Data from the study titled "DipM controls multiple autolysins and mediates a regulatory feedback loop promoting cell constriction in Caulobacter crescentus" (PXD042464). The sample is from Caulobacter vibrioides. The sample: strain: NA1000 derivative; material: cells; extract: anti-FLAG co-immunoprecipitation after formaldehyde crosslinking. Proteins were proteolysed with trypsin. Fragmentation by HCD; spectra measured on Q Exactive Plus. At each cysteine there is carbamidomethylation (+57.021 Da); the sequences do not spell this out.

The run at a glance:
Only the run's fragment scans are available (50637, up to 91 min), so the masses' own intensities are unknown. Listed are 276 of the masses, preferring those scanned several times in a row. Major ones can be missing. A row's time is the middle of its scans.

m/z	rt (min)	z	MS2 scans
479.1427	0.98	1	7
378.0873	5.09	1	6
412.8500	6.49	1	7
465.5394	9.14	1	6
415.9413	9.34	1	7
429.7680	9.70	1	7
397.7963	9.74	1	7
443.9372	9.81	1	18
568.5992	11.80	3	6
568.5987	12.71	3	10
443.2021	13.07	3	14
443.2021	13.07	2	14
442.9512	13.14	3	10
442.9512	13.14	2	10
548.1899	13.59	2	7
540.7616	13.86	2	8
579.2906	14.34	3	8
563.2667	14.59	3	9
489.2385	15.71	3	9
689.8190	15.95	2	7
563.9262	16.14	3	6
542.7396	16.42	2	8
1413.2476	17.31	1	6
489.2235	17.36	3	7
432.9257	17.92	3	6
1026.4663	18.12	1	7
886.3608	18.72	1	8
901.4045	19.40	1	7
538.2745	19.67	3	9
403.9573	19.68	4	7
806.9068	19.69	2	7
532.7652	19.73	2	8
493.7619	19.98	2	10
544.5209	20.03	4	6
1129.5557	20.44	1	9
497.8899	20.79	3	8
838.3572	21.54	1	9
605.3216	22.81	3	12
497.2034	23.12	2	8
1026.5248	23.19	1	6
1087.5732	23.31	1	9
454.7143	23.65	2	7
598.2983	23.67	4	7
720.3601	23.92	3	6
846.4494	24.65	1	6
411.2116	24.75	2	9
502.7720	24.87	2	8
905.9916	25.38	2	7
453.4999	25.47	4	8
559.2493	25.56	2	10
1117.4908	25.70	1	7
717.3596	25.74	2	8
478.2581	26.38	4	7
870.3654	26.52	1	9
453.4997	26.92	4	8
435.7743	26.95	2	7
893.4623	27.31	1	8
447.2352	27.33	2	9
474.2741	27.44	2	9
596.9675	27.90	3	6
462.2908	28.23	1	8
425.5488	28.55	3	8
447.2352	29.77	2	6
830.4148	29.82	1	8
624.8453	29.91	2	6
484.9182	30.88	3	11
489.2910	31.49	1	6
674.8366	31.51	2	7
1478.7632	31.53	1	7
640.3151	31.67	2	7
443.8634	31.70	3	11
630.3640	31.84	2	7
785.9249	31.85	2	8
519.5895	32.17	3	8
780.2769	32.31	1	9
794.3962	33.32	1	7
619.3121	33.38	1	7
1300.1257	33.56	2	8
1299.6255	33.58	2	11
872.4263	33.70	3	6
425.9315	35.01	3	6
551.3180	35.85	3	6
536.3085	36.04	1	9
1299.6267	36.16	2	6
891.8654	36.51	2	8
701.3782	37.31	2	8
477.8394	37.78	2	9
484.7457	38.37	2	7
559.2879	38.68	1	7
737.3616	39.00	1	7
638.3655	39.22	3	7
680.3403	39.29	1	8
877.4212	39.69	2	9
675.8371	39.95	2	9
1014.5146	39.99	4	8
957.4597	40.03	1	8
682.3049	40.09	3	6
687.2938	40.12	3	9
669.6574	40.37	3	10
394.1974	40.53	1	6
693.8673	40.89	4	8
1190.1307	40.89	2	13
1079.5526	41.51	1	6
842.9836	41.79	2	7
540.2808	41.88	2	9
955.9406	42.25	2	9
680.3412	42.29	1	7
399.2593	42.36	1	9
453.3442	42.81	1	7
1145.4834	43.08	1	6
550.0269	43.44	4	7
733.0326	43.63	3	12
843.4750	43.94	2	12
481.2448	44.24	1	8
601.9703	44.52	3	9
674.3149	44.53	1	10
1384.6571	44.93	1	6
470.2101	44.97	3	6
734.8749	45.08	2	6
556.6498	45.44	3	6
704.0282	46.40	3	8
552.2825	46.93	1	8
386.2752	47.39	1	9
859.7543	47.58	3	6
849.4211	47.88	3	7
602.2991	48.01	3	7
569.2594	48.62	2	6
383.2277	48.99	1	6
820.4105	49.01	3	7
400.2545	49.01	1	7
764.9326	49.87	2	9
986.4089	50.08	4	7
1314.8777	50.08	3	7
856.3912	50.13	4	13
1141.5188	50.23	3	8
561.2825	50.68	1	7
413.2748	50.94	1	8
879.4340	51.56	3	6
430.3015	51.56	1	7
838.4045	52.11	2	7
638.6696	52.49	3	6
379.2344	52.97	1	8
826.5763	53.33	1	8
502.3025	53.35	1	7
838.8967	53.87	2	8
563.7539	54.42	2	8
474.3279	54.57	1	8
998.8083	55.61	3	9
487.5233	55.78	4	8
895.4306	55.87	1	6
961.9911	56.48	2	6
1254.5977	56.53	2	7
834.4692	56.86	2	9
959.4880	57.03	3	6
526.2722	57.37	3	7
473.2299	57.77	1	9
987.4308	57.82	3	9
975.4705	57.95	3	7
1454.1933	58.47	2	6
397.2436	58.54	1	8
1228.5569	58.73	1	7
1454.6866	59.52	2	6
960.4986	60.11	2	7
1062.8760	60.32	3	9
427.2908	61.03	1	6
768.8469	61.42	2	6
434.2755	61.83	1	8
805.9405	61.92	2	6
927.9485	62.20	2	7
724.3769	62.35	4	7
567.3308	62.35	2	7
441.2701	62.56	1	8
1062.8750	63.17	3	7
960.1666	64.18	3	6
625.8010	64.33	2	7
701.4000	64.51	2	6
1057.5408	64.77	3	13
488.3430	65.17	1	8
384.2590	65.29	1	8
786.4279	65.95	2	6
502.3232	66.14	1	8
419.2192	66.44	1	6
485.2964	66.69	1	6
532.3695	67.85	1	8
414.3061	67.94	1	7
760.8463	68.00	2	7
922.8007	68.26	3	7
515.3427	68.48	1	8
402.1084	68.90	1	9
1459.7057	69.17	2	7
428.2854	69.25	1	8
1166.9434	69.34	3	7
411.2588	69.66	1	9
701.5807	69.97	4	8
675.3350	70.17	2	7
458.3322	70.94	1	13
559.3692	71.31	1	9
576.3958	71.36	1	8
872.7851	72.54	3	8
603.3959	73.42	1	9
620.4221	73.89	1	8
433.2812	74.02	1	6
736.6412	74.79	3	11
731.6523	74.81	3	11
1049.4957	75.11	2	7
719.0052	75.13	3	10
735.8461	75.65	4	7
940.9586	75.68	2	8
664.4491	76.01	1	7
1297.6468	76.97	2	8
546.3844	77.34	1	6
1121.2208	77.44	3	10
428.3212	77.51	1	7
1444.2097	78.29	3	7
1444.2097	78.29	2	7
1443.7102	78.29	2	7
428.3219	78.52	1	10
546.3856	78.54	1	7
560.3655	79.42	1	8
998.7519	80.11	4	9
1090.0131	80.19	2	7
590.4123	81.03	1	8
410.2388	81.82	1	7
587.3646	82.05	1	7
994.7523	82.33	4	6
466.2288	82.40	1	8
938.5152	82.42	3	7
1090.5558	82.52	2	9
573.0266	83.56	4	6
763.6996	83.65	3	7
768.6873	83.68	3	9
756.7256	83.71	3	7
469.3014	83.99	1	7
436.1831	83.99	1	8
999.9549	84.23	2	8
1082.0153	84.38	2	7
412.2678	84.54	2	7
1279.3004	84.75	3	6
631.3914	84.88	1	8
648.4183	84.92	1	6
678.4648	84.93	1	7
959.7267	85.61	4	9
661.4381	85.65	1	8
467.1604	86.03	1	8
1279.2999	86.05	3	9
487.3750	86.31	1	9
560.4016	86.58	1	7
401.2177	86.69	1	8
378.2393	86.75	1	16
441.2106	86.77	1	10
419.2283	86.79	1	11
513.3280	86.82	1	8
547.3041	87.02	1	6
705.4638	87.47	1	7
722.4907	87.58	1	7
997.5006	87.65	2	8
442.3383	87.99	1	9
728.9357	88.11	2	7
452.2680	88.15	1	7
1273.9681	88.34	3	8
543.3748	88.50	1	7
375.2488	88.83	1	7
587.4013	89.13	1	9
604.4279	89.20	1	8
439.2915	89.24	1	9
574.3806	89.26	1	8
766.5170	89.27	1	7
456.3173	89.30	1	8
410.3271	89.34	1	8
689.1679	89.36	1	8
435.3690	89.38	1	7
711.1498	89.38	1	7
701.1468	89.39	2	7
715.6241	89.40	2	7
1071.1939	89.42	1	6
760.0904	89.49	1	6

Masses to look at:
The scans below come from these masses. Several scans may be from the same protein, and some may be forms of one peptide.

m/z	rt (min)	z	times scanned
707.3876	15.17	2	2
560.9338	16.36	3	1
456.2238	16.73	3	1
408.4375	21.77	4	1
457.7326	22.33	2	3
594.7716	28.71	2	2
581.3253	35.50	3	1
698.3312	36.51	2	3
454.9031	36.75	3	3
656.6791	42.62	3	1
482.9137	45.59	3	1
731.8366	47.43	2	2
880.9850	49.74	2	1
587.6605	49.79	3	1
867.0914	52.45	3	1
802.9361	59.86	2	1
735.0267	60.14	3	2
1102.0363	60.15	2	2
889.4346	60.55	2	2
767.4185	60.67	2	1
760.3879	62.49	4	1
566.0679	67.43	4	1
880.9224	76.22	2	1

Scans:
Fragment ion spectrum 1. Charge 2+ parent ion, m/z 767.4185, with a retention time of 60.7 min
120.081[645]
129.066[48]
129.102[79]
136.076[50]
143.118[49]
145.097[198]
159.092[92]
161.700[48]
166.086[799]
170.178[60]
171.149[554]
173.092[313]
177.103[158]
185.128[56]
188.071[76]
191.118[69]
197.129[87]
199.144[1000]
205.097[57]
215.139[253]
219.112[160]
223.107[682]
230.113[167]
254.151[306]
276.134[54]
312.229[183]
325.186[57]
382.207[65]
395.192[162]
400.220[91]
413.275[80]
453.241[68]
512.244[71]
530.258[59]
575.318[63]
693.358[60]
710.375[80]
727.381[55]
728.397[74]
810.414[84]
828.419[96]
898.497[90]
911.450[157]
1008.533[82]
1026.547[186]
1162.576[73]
Interpretation: VVITGGGSGIGAGLTAGF
How sure: very strong
Protein: D-xylose 1-dehydrogenase (xylB, B8H1Z0)
Fragment annotation: [(166.086, "y1"), (223.107, "y2"), (395.192, "y4"), (693.358, "y8"), (199.144, "b2"), (312.229, "b3"), (413.275, "b4"), (728.397, "b9"), (898.497, "b11"), (1026.547, "b13"), (205.097, "y2-H2O"), (276.134, "y3-H2O"), (710.375, "b9-H2O"), (171.149, "a2"), (129.066, "int(GA)"), (145.097, "int(TA-CO)"), (173.092, "int(TA)"), (197.129, "int(IT-H2O)"), (215.139, "int(IT)"), (230.113, "int(TAG)"), (120.081, "F immonium")]

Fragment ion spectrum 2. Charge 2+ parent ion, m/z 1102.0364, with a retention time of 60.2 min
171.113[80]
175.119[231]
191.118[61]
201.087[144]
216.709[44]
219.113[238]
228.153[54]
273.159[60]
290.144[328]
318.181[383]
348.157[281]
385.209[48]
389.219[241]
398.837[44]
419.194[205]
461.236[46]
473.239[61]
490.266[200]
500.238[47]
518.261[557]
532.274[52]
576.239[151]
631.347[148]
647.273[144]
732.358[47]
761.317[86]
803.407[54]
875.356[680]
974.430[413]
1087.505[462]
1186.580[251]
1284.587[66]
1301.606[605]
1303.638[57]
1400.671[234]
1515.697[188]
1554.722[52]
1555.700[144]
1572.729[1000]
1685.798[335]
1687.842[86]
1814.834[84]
Interpretation: AVFAEIGDVDVLVNNAGNDDR
How sure: very strong
Protein: D-xylose 1-dehydrogenase (xylB, B8H1Z0)
Fragment annotation: [(175.119, "y1"), (290.144, "y2"), (576.239, "y5"), (647.273, "y6"), (761.317, "y7"), (875.356, "y8"), (974.430, "y9"), (1087.505, "y10"), (1186.580, "y11"), (1301.606, "y12"), (1400.671, "y13"), (1515.697, "y14"), (1572.729, "y15"), (1685.798, "y16"), (1814.834, "y17"), (171.113, "b2"), (318.181, "b3"), (389.219, "b4"), (518.261, "b5"), (631.347, "b6"), (803.407, "b8"), (1284.587, "y12-NH3"), (1554.722, "y15-H2O"), (1555.700, "y15-NH3"), (490.266, "a5"), (191.118, "int(FA-CO)"), (201.087, "int(AE)"), (219.113, "int(FA)"), (348.157, "int(FAE)"), (385.209, "int(IGDV)"), (461.236, "int(FAEI)")]

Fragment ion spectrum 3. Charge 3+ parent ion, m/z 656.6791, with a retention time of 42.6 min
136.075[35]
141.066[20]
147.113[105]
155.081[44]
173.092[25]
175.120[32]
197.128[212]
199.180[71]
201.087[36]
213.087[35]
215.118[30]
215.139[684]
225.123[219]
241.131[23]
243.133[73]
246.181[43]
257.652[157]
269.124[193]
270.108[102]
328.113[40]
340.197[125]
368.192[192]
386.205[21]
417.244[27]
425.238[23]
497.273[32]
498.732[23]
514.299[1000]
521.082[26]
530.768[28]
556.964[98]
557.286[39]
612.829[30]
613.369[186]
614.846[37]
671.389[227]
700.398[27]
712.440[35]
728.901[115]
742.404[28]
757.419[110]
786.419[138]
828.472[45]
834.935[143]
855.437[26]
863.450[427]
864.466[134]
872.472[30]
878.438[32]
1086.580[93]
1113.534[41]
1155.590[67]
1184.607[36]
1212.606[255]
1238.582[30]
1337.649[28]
Interpretation: ELGPDDIRVTCVVPGNVK
How sure: very strong
Protein: D-xylose 1-dehydrogenase (xylB, B8H1Z0)
Fragment annotation: [(147.113, "y1"), (246.181, "y2"), (417.244, "y4"), (514.299, "y5"), (257.652, "y5²⁺"), (613.369, "y6"), (712.440, "y7"), (872.472, "y8"), (614.846, "y11²⁺"), (671.389, "y12²⁺"), (728.901, "y13²⁺"), (786.419, "y14²⁺"), (834.935, "y15²⁺"), (556.964, "y15³⁺"), (863.450, "y16²⁺"), (243.133, "b2"), (497.273, "y5-NH3"), (855.437, "y8-NH3"), (225.123, "b2-H2O"), (878.438, "b8-H2O"), (1238.582, "b11-H2O"), (1337.649, "b12-H2O"), (215.139, "a2"), (155.081, "int(GP)"), (197.128, "int(VP)"), (213.087, "int(PD)"), (269.124, "int(PGN)"), (270.108, "int(GPD)"), (328.113, "int(PDD)"), (368.192, "int(VPGN)")]

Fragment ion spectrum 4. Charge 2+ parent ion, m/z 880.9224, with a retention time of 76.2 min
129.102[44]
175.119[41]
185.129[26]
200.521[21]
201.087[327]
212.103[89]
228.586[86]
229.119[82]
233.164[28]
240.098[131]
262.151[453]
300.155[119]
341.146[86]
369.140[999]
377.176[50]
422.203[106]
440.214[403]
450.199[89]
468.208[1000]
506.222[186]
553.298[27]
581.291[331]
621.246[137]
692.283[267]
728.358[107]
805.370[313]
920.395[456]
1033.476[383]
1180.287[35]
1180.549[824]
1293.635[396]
Interpretation: [-17.0265]-QGAEVIFLDIADEDSR
How sure: very strong
Protein: D-xylose 1-dehydrogenase (xylB, B8H1Z0)
Fragment annotation: [(175.119, "y1"), (262.151, "y2"), (377.176, "y3"), (506.222, "y4"), (621.246, "y5"), (692.283, "y6"), (805.370, "y7"), (920.395, "y8"), (1033.476, "y9"), (1180.549, "y10"), (1293.635, "y11"), (240.098, "b3"), (369.140, "b4"), (468.208, "b5"), (581.291, "b6"), (728.358, "b7"), (450.199, "b5-H2O"), (212.103, "a3"), (341.146, "a4"), (440.214, "a5"), (553.298, "a6"), (185.129, "int(IA)"), (201.087, "int(AE)"), (229.119, "int(EV)"), (300.155, "int(AEV)")]

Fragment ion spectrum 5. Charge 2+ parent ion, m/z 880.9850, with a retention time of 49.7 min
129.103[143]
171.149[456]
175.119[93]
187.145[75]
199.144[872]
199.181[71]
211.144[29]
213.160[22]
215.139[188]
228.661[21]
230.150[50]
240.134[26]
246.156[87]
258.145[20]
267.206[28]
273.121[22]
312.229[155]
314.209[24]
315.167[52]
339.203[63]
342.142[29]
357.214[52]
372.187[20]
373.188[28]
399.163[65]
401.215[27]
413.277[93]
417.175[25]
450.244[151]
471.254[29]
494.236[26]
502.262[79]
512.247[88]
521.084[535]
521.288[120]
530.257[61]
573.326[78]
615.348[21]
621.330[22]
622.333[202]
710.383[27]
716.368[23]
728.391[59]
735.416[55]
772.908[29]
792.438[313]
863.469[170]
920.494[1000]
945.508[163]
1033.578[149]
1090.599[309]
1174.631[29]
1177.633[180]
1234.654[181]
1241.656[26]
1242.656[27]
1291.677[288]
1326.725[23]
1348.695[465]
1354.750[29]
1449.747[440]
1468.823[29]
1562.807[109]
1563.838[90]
Relative to scan 1, the neutral mass is about 227.13 Da heavier. Shared peaks include scan 1's b2, b3, b4 and b9. Shifted by that mass: scan 1's y2 to 450.244 (y4 here), y4 to 622.333 (y6 here), y8 to 920.494 (y10 here).
Interpretation: VVITGGGSGIGAGLTAGFAR
How sure: very strong
Protein: D-xylose 1-dehydrogenase (xylB, B8H1Z0)
Fragment annotation: [(175.119, "y1"), (246.156, "y2"), (450.244, "y4"), (521.288, "y5"), (622.333, "y6"), (735.416, "y7"), (792.438, "y8"), (863.469, "y9"), (920.494, "y10"), (1033.578, "y11"), (1090.599, "y12"), (1177.633, "y13"), (1234.654, "y14"), (1291.677, "y15"), (1348.695, "y16"), (1449.747, "y17"), (199.144, "b2"), (312.229, "b3"), (413.277, "b4"), (728.391, "b9"), (716.368, "y17-H2O²⁺"), (772.908, "y18-H2O²⁺"), (710.383, "b9-H2O"), (171.149, "a2"), (187.145, "int(IT-CO)"), (213.160, "int(VI)"), (215.139, "int(IT)"), (240.134, "int(SGI-H2O)"), (258.145, "int(SGI)"), (273.121, "int(TGGG)"), (314.209, "int(VIT)"), (315.167, "int(GSGI)")]

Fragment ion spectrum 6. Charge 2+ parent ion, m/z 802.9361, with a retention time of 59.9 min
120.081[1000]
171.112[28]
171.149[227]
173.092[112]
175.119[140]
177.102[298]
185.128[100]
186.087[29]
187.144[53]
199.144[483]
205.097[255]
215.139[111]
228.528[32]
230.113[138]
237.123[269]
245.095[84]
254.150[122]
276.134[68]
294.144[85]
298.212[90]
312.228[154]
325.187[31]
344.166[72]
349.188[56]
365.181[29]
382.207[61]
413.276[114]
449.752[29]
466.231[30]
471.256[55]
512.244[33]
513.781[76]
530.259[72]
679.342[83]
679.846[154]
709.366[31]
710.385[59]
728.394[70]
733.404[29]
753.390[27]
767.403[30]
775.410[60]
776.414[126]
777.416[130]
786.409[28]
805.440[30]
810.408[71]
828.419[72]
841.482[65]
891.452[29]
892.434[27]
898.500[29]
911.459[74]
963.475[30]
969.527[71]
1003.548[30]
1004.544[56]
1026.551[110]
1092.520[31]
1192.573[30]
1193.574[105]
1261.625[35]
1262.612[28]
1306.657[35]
Relative to scan 1, this peptide measures about 71.04 Da heavier. Shared peaks include that scan's b2, b3, b4, b9, b11 and b13. Moved by the same mass: scan 1's y1 to 237.123 (y2 here), y2 to 294.144 (y3 here), y4 to 466.231 (y5 here).
Interpretation: VVITGGGSGIGAGLTAGFA
How sure: very strong
Protein: D-xylose 1-dehydrogenase (xylB, B8H1Z0)
Fragment annotation: [(237.123, "y2"), (294.144, "y3"), (365.181, "y4"), (466.231, "y5"), (199.144, "b2"), (312.228, "b3"), (413.276, "b4"), (728.394, "b9"), (841.482, "b10"), (898.500, "b11"), (969.527, "b12"), (1026.551, "b13"), (276.134, "y3-H2O"), (710.385, "b9-H2O"), (171.149, "a2"), (171.112, "int(GI)"), (173.092, "int(TA)"), (177.102, "int(GF-CO)"), (186.087, "int(GAG)"), (187.144, "int(IT-CO)"), (205.097, "int(GF)"), (215.139, "int(IT)"), (230.113, "int(TAG)"), (120.081, "F immonium")]

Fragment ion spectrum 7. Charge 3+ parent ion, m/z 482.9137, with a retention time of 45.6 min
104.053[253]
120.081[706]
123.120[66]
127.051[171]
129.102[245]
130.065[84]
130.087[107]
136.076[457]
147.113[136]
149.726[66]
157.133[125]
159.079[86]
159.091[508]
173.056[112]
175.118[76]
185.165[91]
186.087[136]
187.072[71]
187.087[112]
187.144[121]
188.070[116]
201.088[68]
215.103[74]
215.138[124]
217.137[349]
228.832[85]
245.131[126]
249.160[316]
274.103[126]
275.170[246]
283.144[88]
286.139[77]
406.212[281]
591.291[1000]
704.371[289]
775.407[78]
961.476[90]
Interpretation: GDTLVDAAIGQMGAK
How sure: very strong
Protein: ATP synthase subunit b (atpF, Q9AB66)
Fragment annotation: [(147.113, "y1"), (275.170, "y3"), (406.212, "y4"), (591.291, "y6"), (704.371, "y7"), (775.407, "y8"), (961.476, "y10"), (173.056, "b2"), (274.103, "b3"), (129.102, "y1-H2O"), (130.087, "y1-NH3"), (286.139, "int(VDA)"), (104.053, "M immonium")]

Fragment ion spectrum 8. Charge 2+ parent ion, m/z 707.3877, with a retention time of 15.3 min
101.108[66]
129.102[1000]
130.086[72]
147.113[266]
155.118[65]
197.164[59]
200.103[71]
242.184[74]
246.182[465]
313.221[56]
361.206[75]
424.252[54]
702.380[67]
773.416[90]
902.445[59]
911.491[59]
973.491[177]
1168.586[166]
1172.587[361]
Interpretation: KIAQAEAQAAADVK
How sure: very strong
Protein: ATP synthase subunit b (atpF, Q9AB66)
Fragment annotation: [(147.113, "y1"), (246.182, "y2"), (361.206, "y3"), (702.380, "y7"), (773.416, "y8"), (902.445, "y9"), (973.491, "y10"), (1172.587, "y12"), (242.184, "b2"), (313.221, "b3"), (911.491, "b9"), (1168.586, "b12"), (129.102, "y1-H2O"), (130.086, "y1-NH3"), (424.252, "b4-NH3"), (101.108, "a1"), (200.103, "int(AQ)")]

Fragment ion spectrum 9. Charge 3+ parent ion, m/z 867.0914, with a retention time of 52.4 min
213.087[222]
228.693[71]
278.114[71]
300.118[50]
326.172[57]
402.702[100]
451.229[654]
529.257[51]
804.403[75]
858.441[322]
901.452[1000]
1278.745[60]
Interpretation: LTDALQSEADESPDLLPPQGAEFR
How sure: weak
Protein: Potassium binding protein Kbp (CCNA_02779, A0A0H3C9Z0), if the peptide is right
Fragment annotation: [(451.229, "y3"), (804.403, "y7"), (402.702, "y7²⁺"), (901.452, "y8"), (213.087, "int(PD)"), (300.118, "int(SPD)"), (326.172, "int(PDL)")]

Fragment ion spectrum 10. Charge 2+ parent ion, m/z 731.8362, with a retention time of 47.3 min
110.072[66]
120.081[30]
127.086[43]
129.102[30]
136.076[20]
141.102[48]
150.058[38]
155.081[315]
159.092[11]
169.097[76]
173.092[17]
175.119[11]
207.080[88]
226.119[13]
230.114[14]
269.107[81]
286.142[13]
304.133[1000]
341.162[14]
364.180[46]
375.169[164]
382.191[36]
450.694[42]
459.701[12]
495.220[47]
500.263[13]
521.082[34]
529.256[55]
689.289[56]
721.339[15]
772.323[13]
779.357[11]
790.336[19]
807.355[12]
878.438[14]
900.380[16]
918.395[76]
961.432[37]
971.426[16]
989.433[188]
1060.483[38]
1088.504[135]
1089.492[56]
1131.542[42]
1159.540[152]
Interpretation: HMLFCTQAVAPGM
How sure: very strong
Protein: D-xylose 1-dehydrogenase (xylB, B8H1Z0)
Fragment annotation: [(150.058, "y1"), (207.080, "y2"), (304.133, "y3"), (375.169, "y4"), (269.107, "b2"), (382.191, "b3"), (529.256, "b4"), (689.289, "b5"), (790.336, "b6"), (918.395, "b7"), (459.701, "b7²⁺"), (989.433, "b8"), (495.220, "b8²⁺"), (1088.504, "b9"), (1159.540, "b10"), (364.180, "b3-H2O"), (772.323, "b6-H2O"), (900.380, "b7-H2O"), (450.694, "b7-H2O²⁺"), (971.426, "b8-H2O"), (961.432, "a8"), (1131.542, "a10"), (127.086, "int(PG-CO)"), (141.102, "int(AP-CO)"), (155.081, "int(PG)"), (169.097, "int(AP)"), (226.119, "int(APG)"), (230.114, "int(TQ)"), (110.072, "H immonium"), (120.081, "F immonium")]

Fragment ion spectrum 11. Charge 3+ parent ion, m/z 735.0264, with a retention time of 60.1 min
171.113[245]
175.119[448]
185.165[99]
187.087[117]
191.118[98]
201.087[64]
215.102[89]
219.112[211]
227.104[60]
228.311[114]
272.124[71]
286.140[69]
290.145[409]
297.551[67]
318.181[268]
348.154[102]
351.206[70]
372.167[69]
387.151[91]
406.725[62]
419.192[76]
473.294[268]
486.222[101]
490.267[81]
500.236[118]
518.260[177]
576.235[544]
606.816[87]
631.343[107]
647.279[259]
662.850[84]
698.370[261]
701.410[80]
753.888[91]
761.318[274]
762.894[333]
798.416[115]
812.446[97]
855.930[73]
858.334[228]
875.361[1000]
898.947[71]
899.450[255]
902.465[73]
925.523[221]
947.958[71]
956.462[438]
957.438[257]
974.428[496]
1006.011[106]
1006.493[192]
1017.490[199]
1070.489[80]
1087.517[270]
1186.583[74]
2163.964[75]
The same neutral mass as scan 2, in a different charge state and at about the same time. The peaks in common include scan 2's y2, y5, y6, y7, y8, y9, y10 and y11.
Interpretation: AVFAEIGDVDVLVNNAGNDDR
How sure: very strong
Protein: D-xylose 1-dehydrogenase (xylB, B8H1Z0)
Fragment annotation: [(175.119, "y1"), (290.145, "y2"), (576.235, "y5"), (647.279, "y6"), (761.318, "y7"), (875.361, "y8"), (974.428, "y9"), (1087.517, "y10"), (1186.583, "y11"), (171.113, "b2"), (318.181, "b3"), (518.260, "b5"), (631.343, "b6"), (902.465, "b9"), (1017.490, "b10"), (858.334, "y8-NH3"), (1070.489, "y10-NH3"), (490.267, "a5"), (191.118, "int(FA-CO)"), (201.087, "int(AE)"), (215.102, "int(DV)"), (219.112, "int(FA)"), (272.124, "int(GDV)"), (286.140, "int(IGD)"), (348.154, "int(FAE)"), (387.151, "int(GDVD)")]

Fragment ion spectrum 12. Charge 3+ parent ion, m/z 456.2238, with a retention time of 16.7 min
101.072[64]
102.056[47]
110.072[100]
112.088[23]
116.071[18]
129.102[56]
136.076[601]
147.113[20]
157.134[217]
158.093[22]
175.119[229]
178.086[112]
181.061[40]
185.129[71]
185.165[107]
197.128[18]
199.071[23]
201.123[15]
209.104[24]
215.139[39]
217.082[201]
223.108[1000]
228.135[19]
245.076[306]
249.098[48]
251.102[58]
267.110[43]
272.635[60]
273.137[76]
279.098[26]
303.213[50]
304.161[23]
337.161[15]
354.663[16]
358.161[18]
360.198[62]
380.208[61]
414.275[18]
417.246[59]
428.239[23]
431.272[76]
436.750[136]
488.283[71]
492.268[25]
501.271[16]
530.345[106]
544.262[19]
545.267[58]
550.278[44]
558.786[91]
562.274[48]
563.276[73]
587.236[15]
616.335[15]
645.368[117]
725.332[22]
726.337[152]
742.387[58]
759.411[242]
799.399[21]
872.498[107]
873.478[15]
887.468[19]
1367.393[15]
Interpretation: SYDELNDVQKR
How sure: very strong
Protein: Conserved hypothetical membrane protein (CCNA_03059, A0A0H3CBA6)
Fragment annotation: [(175.119, "y1"), (303.213, "y2"), (431.272, "y3"), (530.345, "y4"), (645.368, "y5"), (759.411, "y6"), (380.208, "y6²⁺"), (872.498, "y7"), (436.750, "y7²⁺"), (501.271, "y8²⁺"), (558.786, "y9²⁺"), (251.102, "b2"), (158.093, "y1-NH3"), (742.387, "y6-NH3"), (428.239, "y7-NH3²⁺"), (492.268, "y8-H2O²⁺"), (550.278, "y9-NH3²⁺"), (223.108, "a2"), (217.082, "int(DE-CO)"), (228.135, "int(LN)"), (245.076, "int(DE)"), (279.098, "int(YD)"), (358.161, "int(DEL)"), (101.072, "Q immonium"), (102.056, "E immonium"), (112.088, "R-NH3 immonium"), (136.076, "Y immonium")]

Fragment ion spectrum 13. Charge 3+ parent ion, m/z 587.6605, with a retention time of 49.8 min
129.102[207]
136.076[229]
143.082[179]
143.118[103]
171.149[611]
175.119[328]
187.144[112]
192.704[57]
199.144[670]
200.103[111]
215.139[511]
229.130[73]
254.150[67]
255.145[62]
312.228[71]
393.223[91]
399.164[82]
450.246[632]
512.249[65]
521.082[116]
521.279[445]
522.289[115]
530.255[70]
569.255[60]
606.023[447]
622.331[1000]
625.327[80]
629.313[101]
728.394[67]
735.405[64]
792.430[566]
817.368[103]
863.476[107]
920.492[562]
Same neutral mass as scan 5, in a different charge state and at about the same time. Shared peaks include scan 5's y1, y4, y5, y6, y7, y8, y9 and y10.
Interpretation: VVITGGGSGIGAGLTAGFAR
How sure: very strong
Protein: D-xylose 1-dehydrogenase (xylB, B8H1Z0)
Fragment annotation: [(175.119, "y1"), (393.223, "y3"), (450.246, "y4"), (521.279, "y5"), (622.331, "y6"), (735.405, "y7"), (792.430, "y8"), (863.476, "y9"), (920.492, "y10"), (199.144, "b2"), (312.228, "b3"), (728.394, "b9"), (229.130, "y2-NH3"), (171.149, "a2"), (187.144, "int(IT-CO)"), (215.139, "int(IT)")]

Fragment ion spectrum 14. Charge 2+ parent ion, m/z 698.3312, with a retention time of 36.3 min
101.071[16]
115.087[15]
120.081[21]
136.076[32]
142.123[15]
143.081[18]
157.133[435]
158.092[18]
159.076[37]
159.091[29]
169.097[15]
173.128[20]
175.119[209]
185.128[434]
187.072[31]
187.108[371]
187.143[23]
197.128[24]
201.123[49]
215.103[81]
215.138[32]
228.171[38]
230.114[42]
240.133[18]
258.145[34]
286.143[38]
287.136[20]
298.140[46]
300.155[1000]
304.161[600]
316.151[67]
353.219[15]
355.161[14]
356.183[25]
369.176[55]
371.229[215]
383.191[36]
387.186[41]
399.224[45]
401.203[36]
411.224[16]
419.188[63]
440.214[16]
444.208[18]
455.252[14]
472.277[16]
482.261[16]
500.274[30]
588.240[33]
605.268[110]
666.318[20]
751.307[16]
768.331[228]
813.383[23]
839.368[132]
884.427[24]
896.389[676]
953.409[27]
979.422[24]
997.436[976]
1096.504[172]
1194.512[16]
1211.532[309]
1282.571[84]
Interpretation: LADVTGAYWDER
How sure: very strong
Protein: D-xylose 1-dehydrogenase (xylB, B8H1Z0)
Fragment annotation: [(175.119, "y1"), (304.161, "y2"), (419.188, "y3"), (605.268, "y4"), (768.331, "y5"), (839.368, "y6"), (896.389, "y7"), (997.436, "y8"), (1096.504, "y9"), (1211.532, "y10"), (1282.571, "y11"), (185.128, "b2"), (300.155, "b3"), (399.224, "b4"), (500.274, "b5"), (158.092, "y1-NH3"), (287.136, "y2-NH3"), (588.240, "y4-NH3"), (751.307, "y5-NH3"), (979.422, "y8-H2O"), (1194.512, "y10-NH3"), (482.261, "b5-H2O"), (157.133, "a2"), (371.229, "a4"), (472.277, "a5"), (159.076, "int(TG)"), (173.128, "int(VT-CO)"), (187.072, "int(AD)"), (187.108, "int(DV-CO)"), (201.123, "int(VT)"), (215.103, "int(DV)"), (230.114, "int(TGA)"), (240.133, "int(VTG-H2O)"), (258.145, "int(VTG)"), (298.140, "int(DVT-H2O)"), (316.151, "int(DVT)"), (387.186, "int(ADVT)"), (136.076, "Y immonium"), (159.091, "W immonium")]

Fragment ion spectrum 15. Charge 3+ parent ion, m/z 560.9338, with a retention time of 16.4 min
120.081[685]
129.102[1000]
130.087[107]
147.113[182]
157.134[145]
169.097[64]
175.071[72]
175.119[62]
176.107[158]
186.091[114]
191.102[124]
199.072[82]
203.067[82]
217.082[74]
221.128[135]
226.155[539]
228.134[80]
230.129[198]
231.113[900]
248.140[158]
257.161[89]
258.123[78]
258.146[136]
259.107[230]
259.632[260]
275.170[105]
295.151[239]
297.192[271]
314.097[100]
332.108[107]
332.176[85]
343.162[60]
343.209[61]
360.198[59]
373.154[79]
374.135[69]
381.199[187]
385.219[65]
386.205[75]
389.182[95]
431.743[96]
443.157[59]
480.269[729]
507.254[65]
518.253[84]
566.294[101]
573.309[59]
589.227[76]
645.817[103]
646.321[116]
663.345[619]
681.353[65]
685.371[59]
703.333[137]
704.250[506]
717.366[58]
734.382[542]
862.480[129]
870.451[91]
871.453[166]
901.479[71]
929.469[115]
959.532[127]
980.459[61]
Interpretation: QFDSEDPKAPYQQK
How sure: very strong
Protein: Potassium binding protein Kbp (CCNA_02779, A0A0H3C9Z0)
Fragment annotation: [(147.113, "y1"), (275.170, "y2"), (566.294, "y4"), (663.345, "y5"), (332.176, "y5²⁺"), (734.382, "y6"), (862.480, "y7"), (431.743, "y7²⁺"), (959.532, "y8"), (480.269, "y8²⁺"), (645.817, "y11²⁺"), (703.333, "y12²⁺"), (129.102, "y1-H2O"), (130.087, "y1-NH3"), (257.161, "y2-H2O"), (258.146, "y2-NH3"), (385.219, "y3-H2O"), (386.205, "y3-NH3"), (646.321, "y5-NH3"), (258.123, "b2-H2O"), (259.107, "b2-NH3"), (373.154, "b3-H2O"), (374.135, "b3-NH3"), (589.227, "b5-H2O"), (704.250, "b6-H2O"), (248.140, "a2"), (169.097, "int(AP)"), (175.071, "int(DS-CO)"), (199.072, "int(SE-H2O)"), (203.067, "int(DS)"), (217.082, "int(SE)"), (226.155, "int(PK)"), (297.192, "int(PKA)"), (314.097, "int(DSE-H2O)"), (332.108, "int(DSE)"), (389.182, "int(PYQ)"), (685.371, "int(PKAPYQ)"), (120.081, "F immonium")]

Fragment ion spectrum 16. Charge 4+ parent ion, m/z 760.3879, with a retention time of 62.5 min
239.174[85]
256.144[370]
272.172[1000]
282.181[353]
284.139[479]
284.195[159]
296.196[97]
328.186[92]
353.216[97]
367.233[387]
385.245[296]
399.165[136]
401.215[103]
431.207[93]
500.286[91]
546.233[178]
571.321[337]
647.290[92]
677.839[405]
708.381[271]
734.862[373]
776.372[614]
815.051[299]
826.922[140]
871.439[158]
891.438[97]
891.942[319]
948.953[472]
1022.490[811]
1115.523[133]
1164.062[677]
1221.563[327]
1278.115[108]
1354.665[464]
Interpretation: LAVTVIDPWFDEALNPEEKYHAVEPR
How sure: very strong
Protein: S-adenosylmethionine-dependent methyltransferase (CCNA_00065, A0A0H3C5V4)
Fragment annotation: [(272.172, "y2"), (401.215, "y3"), (500.286, "y4"), (571.321, "y5"), (708.381, "y6"), (871.439, "y7"), (1354.665, "y11"), (677.839, "y11²⁺"), (734.862, "y12²⁺"), (826.922, "y14²⁺"), (891.438, "y15²⁺"), (948.953, "y16²⁺"), (1022.490, "y17²⁺"), (1115.523, "y18²⁺"), (1164.062, "y19²⁺"), (776.372, "y19³⁺"), (1221.563, "y20²⁺"), (1278.115, "y21²⁺"), (284.195, "b3"), (385.245, "b4"), (367.233, "b4-H2O"), (256.144, "int(PW-CO)"), (284.139, "int(PW)"), (328.186, "int(VID)"), (399.165, "int(DPW)"), (431.207, "int(PWF)"), (546.233, "int(DPWF)")]

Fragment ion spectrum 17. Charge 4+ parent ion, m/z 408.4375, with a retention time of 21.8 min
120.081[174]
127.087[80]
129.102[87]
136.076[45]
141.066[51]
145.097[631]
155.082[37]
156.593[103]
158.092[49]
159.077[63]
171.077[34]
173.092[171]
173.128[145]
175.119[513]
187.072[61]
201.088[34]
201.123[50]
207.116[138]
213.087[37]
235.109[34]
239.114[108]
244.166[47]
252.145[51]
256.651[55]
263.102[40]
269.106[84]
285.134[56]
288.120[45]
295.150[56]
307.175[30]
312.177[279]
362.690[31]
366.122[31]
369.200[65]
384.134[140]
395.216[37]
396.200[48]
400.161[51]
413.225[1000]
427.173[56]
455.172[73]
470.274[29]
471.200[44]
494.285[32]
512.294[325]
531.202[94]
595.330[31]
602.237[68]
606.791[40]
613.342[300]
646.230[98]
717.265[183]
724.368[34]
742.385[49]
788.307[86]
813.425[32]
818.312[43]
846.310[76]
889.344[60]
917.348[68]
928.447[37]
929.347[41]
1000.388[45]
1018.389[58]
Interpretation: TADMHFDAETVTHR
How sure: very strong
Protein: S-adenosylmethionine-dependent methyltransferase (CCNA_00065, A0A0H3C5V4)
Fragment annotation: [(175.119, "y1"), (312.177, "y2"), (156.593, "y2²⁺"), (413.225, "y3"), (207.116, "y3²⁺"), (512.294, "y4"), (256.651, "y4²⁺"), (613.342, "y5"), (307.175, "y5²⁺"), (742.385, "y6"), (813.425, "y7"), (928.447, "y8"), (606.791, "y10²⁺"), (173.092, "b2"), (288.120, "b3"), (818.312, "b7"), (889.344, "b8"), (1018.389, "b9"), (158.092, "y1-NH3"), (295.150, "y2-NH3"), (395.216, "y3-H2O"), (396.200, "y3-NH3"), (494.285, "y4-H2O"), (595.330, "y5-H2O"), (724.368, "y6-H2O"), (362.690, "y6-H2O²⁺"), (155.082, "b2-H2O"), (1000.388, "b9-H2O"), (145.097, "a2"), (159.077, "int(AD-CO)"), (173.128, "int(TV-CO)"), (187.072, "int(AD)"), (201.088, "int(AE)"), (201.123, "int(TV)"), (235.109, "int(FD-CO)"), (239.114, "int(TH)"), (263.102, "int(FD)"), (269.106, "int(MH)"), (285.134, "int(HF)"), (384.134, "int(DMH)"), (400.161, "int(HFD)"), (455.172, "int(ADMH)"), (471.200, "int(HFDA)"), (531.202, "int(DMHF)"), (120.081, "F immonium")]

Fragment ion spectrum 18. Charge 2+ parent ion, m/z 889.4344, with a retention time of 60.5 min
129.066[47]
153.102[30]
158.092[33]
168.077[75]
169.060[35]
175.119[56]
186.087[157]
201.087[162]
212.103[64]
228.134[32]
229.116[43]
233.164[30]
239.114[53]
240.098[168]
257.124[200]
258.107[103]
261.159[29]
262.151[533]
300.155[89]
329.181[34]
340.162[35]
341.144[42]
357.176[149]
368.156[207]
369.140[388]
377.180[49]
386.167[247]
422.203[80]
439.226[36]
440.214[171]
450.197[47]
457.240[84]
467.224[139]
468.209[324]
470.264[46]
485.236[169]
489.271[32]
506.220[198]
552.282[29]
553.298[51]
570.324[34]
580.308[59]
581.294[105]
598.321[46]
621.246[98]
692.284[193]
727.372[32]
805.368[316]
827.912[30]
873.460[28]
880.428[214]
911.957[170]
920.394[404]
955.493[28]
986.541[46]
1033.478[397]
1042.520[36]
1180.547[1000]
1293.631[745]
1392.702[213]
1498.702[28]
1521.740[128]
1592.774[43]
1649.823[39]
Against scan 4, this peptide measures about 17.02 Da heavier. Shared peaks include that scan's y4, y5, y6, y7, y8, y9, y10 and y11. Shifted by that mass: scan 4's b3 to 257.124, b4 to 386.167, b5 to 485.236, b6 to 598.321.
Interpretation: QGAEVIFLDIADEDSR
How sure: very strong
Protein: D-xylose 1-dehydrogenase (xylB, B8H1Z0)
Fragment annotation: [(175.119, "y1"), (262.151, "y2"), (377.180, "y3"), (506.220, "y4"), (621.246, "y5"), (692.284, "y6"), (805.368, "y7"), (920.394, "y8"), (1033.478, "y9"), (1180.547, "y10"), (1293.631, "y11"), (1392.702, "y12"), (1521.740, "y13"), (1592.774, "y14"), (186.087, "b2"), (257.124, "b3"), (386.167, "b4"), (485.236, "b5"), (598.321, "b6"), (168.077, "b2-H2O"), (169.060, "b2-NH3"), (239.114, "b3-H2O"), (240.098, "b3-NH3"), (368.156, "b4-H2O"), (369.140, "b4-NH3"), (467.224, "b5-H2O"), (468.209, "b5-NH3"), (580.308, "b6-H2O"), (581.294, "b6-NH3"), (727.372, "b7-H2O"), (955.493, "b9-H2O"), (1498.702, "b14-H2O"), (158.092, "a2"), (457.240, "a5"), (570.324, "a6"), (880.428, "p-H2O²⁺"), (129.066, "int(GA)"), (201.087, "int(AE)"), (233.164, "int(IF-CO)"), (258.107, "int(GAE)"), (261.159, "int(IF)"), (300.155, "int(AEV)"), (357.176, "int(GAEV)"), (489.271, "int(EVIF)")]

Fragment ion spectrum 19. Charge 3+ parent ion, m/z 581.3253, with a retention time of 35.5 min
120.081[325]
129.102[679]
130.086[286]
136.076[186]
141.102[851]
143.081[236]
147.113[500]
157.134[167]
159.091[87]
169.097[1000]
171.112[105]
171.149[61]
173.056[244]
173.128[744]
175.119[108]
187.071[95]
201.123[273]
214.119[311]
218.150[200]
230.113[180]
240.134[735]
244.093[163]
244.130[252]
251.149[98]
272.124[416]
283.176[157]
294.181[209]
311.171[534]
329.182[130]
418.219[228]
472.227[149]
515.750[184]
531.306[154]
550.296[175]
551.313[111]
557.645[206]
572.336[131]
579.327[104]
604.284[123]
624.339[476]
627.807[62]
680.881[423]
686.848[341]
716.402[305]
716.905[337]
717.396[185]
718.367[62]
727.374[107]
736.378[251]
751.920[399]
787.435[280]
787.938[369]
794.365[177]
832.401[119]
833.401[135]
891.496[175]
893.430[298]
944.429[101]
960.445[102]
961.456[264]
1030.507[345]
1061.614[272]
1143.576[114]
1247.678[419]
Interpretation: APAAALGEGLYRPGSLAK
How sure: very strong
Protein: Potassium binding protein Kbp (CCNA_02779, A0A0H3C9Z0)
Fragment annotation: [(147.113, "y1"), (218.150, "y2"), (572.336, "y6"), (891.496, "y8"), (1061.614, "y10"), (531.306, "y10²⁺"), (1247.678, "y12"), (624.339, "y12²⁺"), (680.881, "y13²⁺"), (716.402, "y14²⁺"), (751.920, "y15²⁺"), (787.435, "y16²⁺"), (557.645, "y17³⁺"), (169.097, "b2"), (240.134, "b3"), (311.171, "b4"), (129.102, "y1-H2O"), (130.086, "y1-NH3"), (201.123, "y2-NH3"), (141.102, "a2"), (283.176, "a4"), (143.081, "int(AA)"), (171.112, "int(LG)"), (187.071, "int(GE)"), (214.119, "int(AAA)"), (244.093, "int(GEG)"), (329.182, "int(GSLA)"), (136.076, "Y immonium"), (716.905, "y14²⁺+i"), (787.938, "y16²⁺+i")]
Probable co-eluting peptide: DGVVTQLHVEDAGQFK (3+, m/z 581.63): b2 173.056, b3 272.124, y2 294.181, y5 550.296, y7 794.365, y8 893.430, y10 1143.576

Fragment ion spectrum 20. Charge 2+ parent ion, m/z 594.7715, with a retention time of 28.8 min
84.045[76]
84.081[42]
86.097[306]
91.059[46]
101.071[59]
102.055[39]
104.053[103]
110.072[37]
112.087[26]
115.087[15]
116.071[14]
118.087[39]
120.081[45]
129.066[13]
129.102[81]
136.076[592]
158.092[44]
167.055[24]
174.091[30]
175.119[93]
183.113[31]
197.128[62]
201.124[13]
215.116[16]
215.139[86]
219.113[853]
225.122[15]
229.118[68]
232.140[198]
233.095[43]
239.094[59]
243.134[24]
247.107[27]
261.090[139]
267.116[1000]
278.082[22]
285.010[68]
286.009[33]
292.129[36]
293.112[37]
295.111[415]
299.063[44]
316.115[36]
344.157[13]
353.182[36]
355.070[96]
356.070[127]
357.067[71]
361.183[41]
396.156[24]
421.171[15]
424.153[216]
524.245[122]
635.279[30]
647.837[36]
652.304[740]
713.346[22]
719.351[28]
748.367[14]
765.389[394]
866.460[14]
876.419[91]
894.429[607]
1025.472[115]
Interpretation: YMEIGAYEGR
How sure: very strong
Protein: S-adenosylmethionine-dependent methyltransferase (CCNA_00065, A0A0H3C5V4)
Fragment annotation: [(175.119, "y1"), (232.140, "y2"), (361.183, "y3"), (524.245, "y4"), (652.304, "y6"), (765.389, "y7"), (894.429, "y8"), (1025.472, "y9"), (295.111, "b2"), (424.153, "b3"), (158.092, "y1-NH3"), (215.116, "y2-NH3"), (344.157, "y3-NH3"), (635.279, "y6-NH3"), (748.367, "y7-NH3"), (876.419, "y8-H2O"), (267.116, "a2"), (396.156, "a3"), (101.071, "int(GA-CO)"), (129.066, "int(GA)"), (215.139, "int(EI-CO)"), (225.122, "int(EI-H2O)"), (233.095, "int(ME-CO)"), (243.134, "int(EI)"), (261.090, "int(ME)"), (292.129, "int(GAY)"), (293.112, "int(YE)"), (421.171, "int(GAYE)"), (84.045, "E-H2O immonium"), (86.097, "L/I immonium"), (102.055, "E immonium"), (104.053, "M immonium"), (112.087, "R-NH3 immonium"), (136.076, "Y immonium")]

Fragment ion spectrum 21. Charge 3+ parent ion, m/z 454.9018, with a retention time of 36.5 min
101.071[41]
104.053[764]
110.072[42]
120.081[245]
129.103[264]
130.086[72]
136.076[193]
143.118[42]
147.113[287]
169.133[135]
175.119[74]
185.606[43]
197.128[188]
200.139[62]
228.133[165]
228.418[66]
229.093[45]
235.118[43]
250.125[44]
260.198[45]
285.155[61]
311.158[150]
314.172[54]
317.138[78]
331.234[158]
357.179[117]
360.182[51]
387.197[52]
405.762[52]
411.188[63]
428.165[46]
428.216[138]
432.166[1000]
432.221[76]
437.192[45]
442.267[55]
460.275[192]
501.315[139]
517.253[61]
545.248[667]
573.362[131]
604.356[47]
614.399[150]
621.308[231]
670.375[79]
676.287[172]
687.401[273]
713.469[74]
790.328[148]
Interpretation: RCDLMNLEAIK
How sure: very strong
Protein: D-xylose 1-dehydrogenase (xylB, B8H1Z0)
Fragment annotation: [(147.113, "y1"), (260.198, "y2"), (331.234, "y3"), (460.275, "y4"), (573.362, "y5"), (687.401, "y6"), (317.138, "b2"), (432.166, "b3"), (545.248, "b4"), (676.287, "b5"), (790.328, "b6"), (129.103, "y1-H2O"), (130.086, "y1-NH3"), (442.267, "y4-H2O"), (670.375, "y6-NH3"), (517.253, "a4"), (200.139, "int(NL-CO)"), (228.133, "int(NL)"), (314.172, "int(LEA)"), (428.216, "int(NLEA)"), (104.053, "M immonium")]

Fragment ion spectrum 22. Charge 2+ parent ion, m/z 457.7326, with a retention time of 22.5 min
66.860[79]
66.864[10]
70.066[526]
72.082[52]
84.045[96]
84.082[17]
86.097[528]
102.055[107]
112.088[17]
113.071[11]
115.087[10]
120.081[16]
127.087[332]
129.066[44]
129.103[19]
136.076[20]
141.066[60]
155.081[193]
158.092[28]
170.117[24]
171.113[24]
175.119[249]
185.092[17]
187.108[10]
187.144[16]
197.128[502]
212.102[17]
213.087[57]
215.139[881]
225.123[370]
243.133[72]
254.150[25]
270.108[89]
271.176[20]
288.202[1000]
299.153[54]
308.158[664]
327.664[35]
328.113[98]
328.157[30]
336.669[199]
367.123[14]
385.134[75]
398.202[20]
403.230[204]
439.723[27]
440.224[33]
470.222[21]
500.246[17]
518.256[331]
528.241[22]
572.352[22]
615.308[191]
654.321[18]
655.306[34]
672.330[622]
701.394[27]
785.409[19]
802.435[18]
Against scan 3, the neutral mass is about 1053.56 Da lighter. The peaks in common include scan 3's b2. Moved by the same mass, divided by the ion's charge: that scan's y15²⁺ to 308.158 (y5²⁺ here), y16²⁺ to 336.669 (y6²⁺ here).
Interpretation: ELGPDDIR
How sure: very strong
Protein: D-xylose 1-dehydrogenase (xylB, B8H1Z0)
Fragment annotation: [(175.119, "y1"), (288.202, "y2"), (403.230, "y3"), (518.256, "y4"), (615.308, "y5"), (308.158, "y5²⁺"), (672.330, "y6"), (336.669, "y6²⁺"), (785.409, "y7"), (243.133, "b2"), (158.092, "y1-NH3"), (271.176, "y2-NH3"), (500.246, "y4-H2O"), (299.153, "y5-H2O²⁺"), (654.321, "y6-H2O"), (655.306, "y6-NH3"), (327.664, "y6-H2O²⁺"), (328.157, "y6-NH3²⁺"), (225.123, "b2-H2O"), (102.055, "a1"), (215.139, "a2"), (127.087, "int(GP-CO)"), (155.081, "int(GP)"), (171.113, "int(LG)"), (185.092, "int(PD-CO)"), (213.087, "int(PD)"), (270.108, "int(GPD)"), (328.113, "int(PDD)"), (385.134, "int(GPDD)"), (70.066, "P immonium"), (84.045, "E-H2O immonium"), (86.097, "L/I immonium"), (112.088, "R-NH3 immonium")]

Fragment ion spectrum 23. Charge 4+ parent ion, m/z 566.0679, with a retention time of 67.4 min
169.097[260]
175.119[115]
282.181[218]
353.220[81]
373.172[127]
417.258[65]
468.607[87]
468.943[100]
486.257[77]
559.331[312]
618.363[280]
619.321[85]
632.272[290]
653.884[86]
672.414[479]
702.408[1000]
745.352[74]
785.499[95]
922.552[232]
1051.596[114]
Interpretation: MQSDVAIIPALAEHLIAAGGKR
How sure: very strong
Protein: Octaprenyl diphosphate synthase (CCNA_02198, A0A0H3C986)
Fragment annotation: [(175.119, "y1"), (417.258, "y4"), (559.331, "y6"), (672.414, "y7"), (785.499, "y8"), (922.552, "y9"), (1051.596, "y10"), (618.363, "y12²⁺"), (653.884, "y13²⁺"), (702.408, "y14²⁺"), (468.607, "y14³⁺"), (632.272, "b6"), (745.352, "b7"), (169.097, "int(PA)"), (282.181, "int(IPA)"), (353.220, "int(PALA)"), (373.172, "int(SDVA)"), (619.321, "int(PALAEH)"), (468.943, "y14³⁺+i")]

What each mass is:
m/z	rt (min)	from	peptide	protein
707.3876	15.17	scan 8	KIAQAEAQAAADVK	atpF
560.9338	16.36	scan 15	QFDSEDPKAPYQQK	Potassium binding protein Kbp (A0A0H3C9Z0)
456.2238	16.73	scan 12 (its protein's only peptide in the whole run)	SYDELNDVQKR	Conserved hypothetical membrane protein (A0A0H3CBA6) (rests on one peptide)
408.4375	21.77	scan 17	TADMHFDAETVTHR	S-adenosylmethionine-dependent methyltransferase (A0A0H3C5V4)
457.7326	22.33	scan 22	ELGPDDIR	xylB
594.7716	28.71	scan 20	YMEIGAYEGR	S-adenosylmethionine-dependent methyltransferase (A0A0H3C5V4)
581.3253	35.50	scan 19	APAAALGEGLYRPGSLAK	Potassium binding protein Kbp (A0A0H3C9Z0)
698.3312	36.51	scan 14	LADVTGAYWDER	xylB
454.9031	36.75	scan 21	RCDLMNLEAIK	xylB
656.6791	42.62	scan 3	ELGPDDIRVTCVVPGNVK	xylB
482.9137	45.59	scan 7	GDTLVDAAIGQMGAK	atpF
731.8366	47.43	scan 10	HMLFCTQAVAPGM	xylB
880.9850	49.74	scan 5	VVITGGGSGIGAGLTAGFAR	xylB
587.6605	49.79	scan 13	VVITGGGSGIGAGLTAGFAR	xylB
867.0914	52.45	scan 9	LTDALQSEADESPDLLPPQGAEFR (uncertain)	Potassium binding protein Kbp (A0A0H3C9Z0), if the peptide is right
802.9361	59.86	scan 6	VVITGGGSGIGAGLTAGFA	xylB
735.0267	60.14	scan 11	AVFAEIGDVDVLVNNAGNDDR	xylB
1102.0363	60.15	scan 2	AVFAEIGDVDVLVNNAGNDDR	xylB
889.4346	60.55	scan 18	QGAEVIFLDIADEDSR	xylB
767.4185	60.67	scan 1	VVITGGGSGIGAGLTAGF	xylB
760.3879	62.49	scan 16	LAVTVIDPWFDEALNPEEKYHAVEPR	S-adenosylmethionine-dependent methyltransferase (A0A0H3C5V4)
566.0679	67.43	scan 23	MQSDVAIIPALAEHLIAAGGKR	Octaprenyl diphosphate synthase (A0A0H3C986)
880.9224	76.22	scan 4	[-17.0265]-QGAEVIFLDIADEDSR	xylB

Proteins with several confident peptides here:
- Scans 1, 2, 3, 4, 5, 6, 10, 11, 13, 14, 18, 21 and 22: 10 peptides of D-xylose 1-dehydrogenase (xylB, B8H1Z0). These scans cover residues 14-49, 66-97, 100-111, 118-130 and 173-190 of its 248 residues.
- Scans 7 and 8: 2 peptides of ATP synthase subunit b (atpF, Q9AB66). These scans cover residues 116-129 and 153-167 of its 169 residues.
- Scans 15 and 19: 2 peptides of Potassium binding protein Kbp (CCNA_02779, A0A0H3C9Z0). These scans cover residues 249-262 and 355-372 of its 454 residues. Scan 9 may belong here too.
- Scans 16, 17 and 20: 3 peptides of S-adenosylmethionine-dependent methyltransferase (CCNA_00065, A0A0H3C5V4). These scans cover residues 2-15, 94-103 and 116-141 of its 257 residues.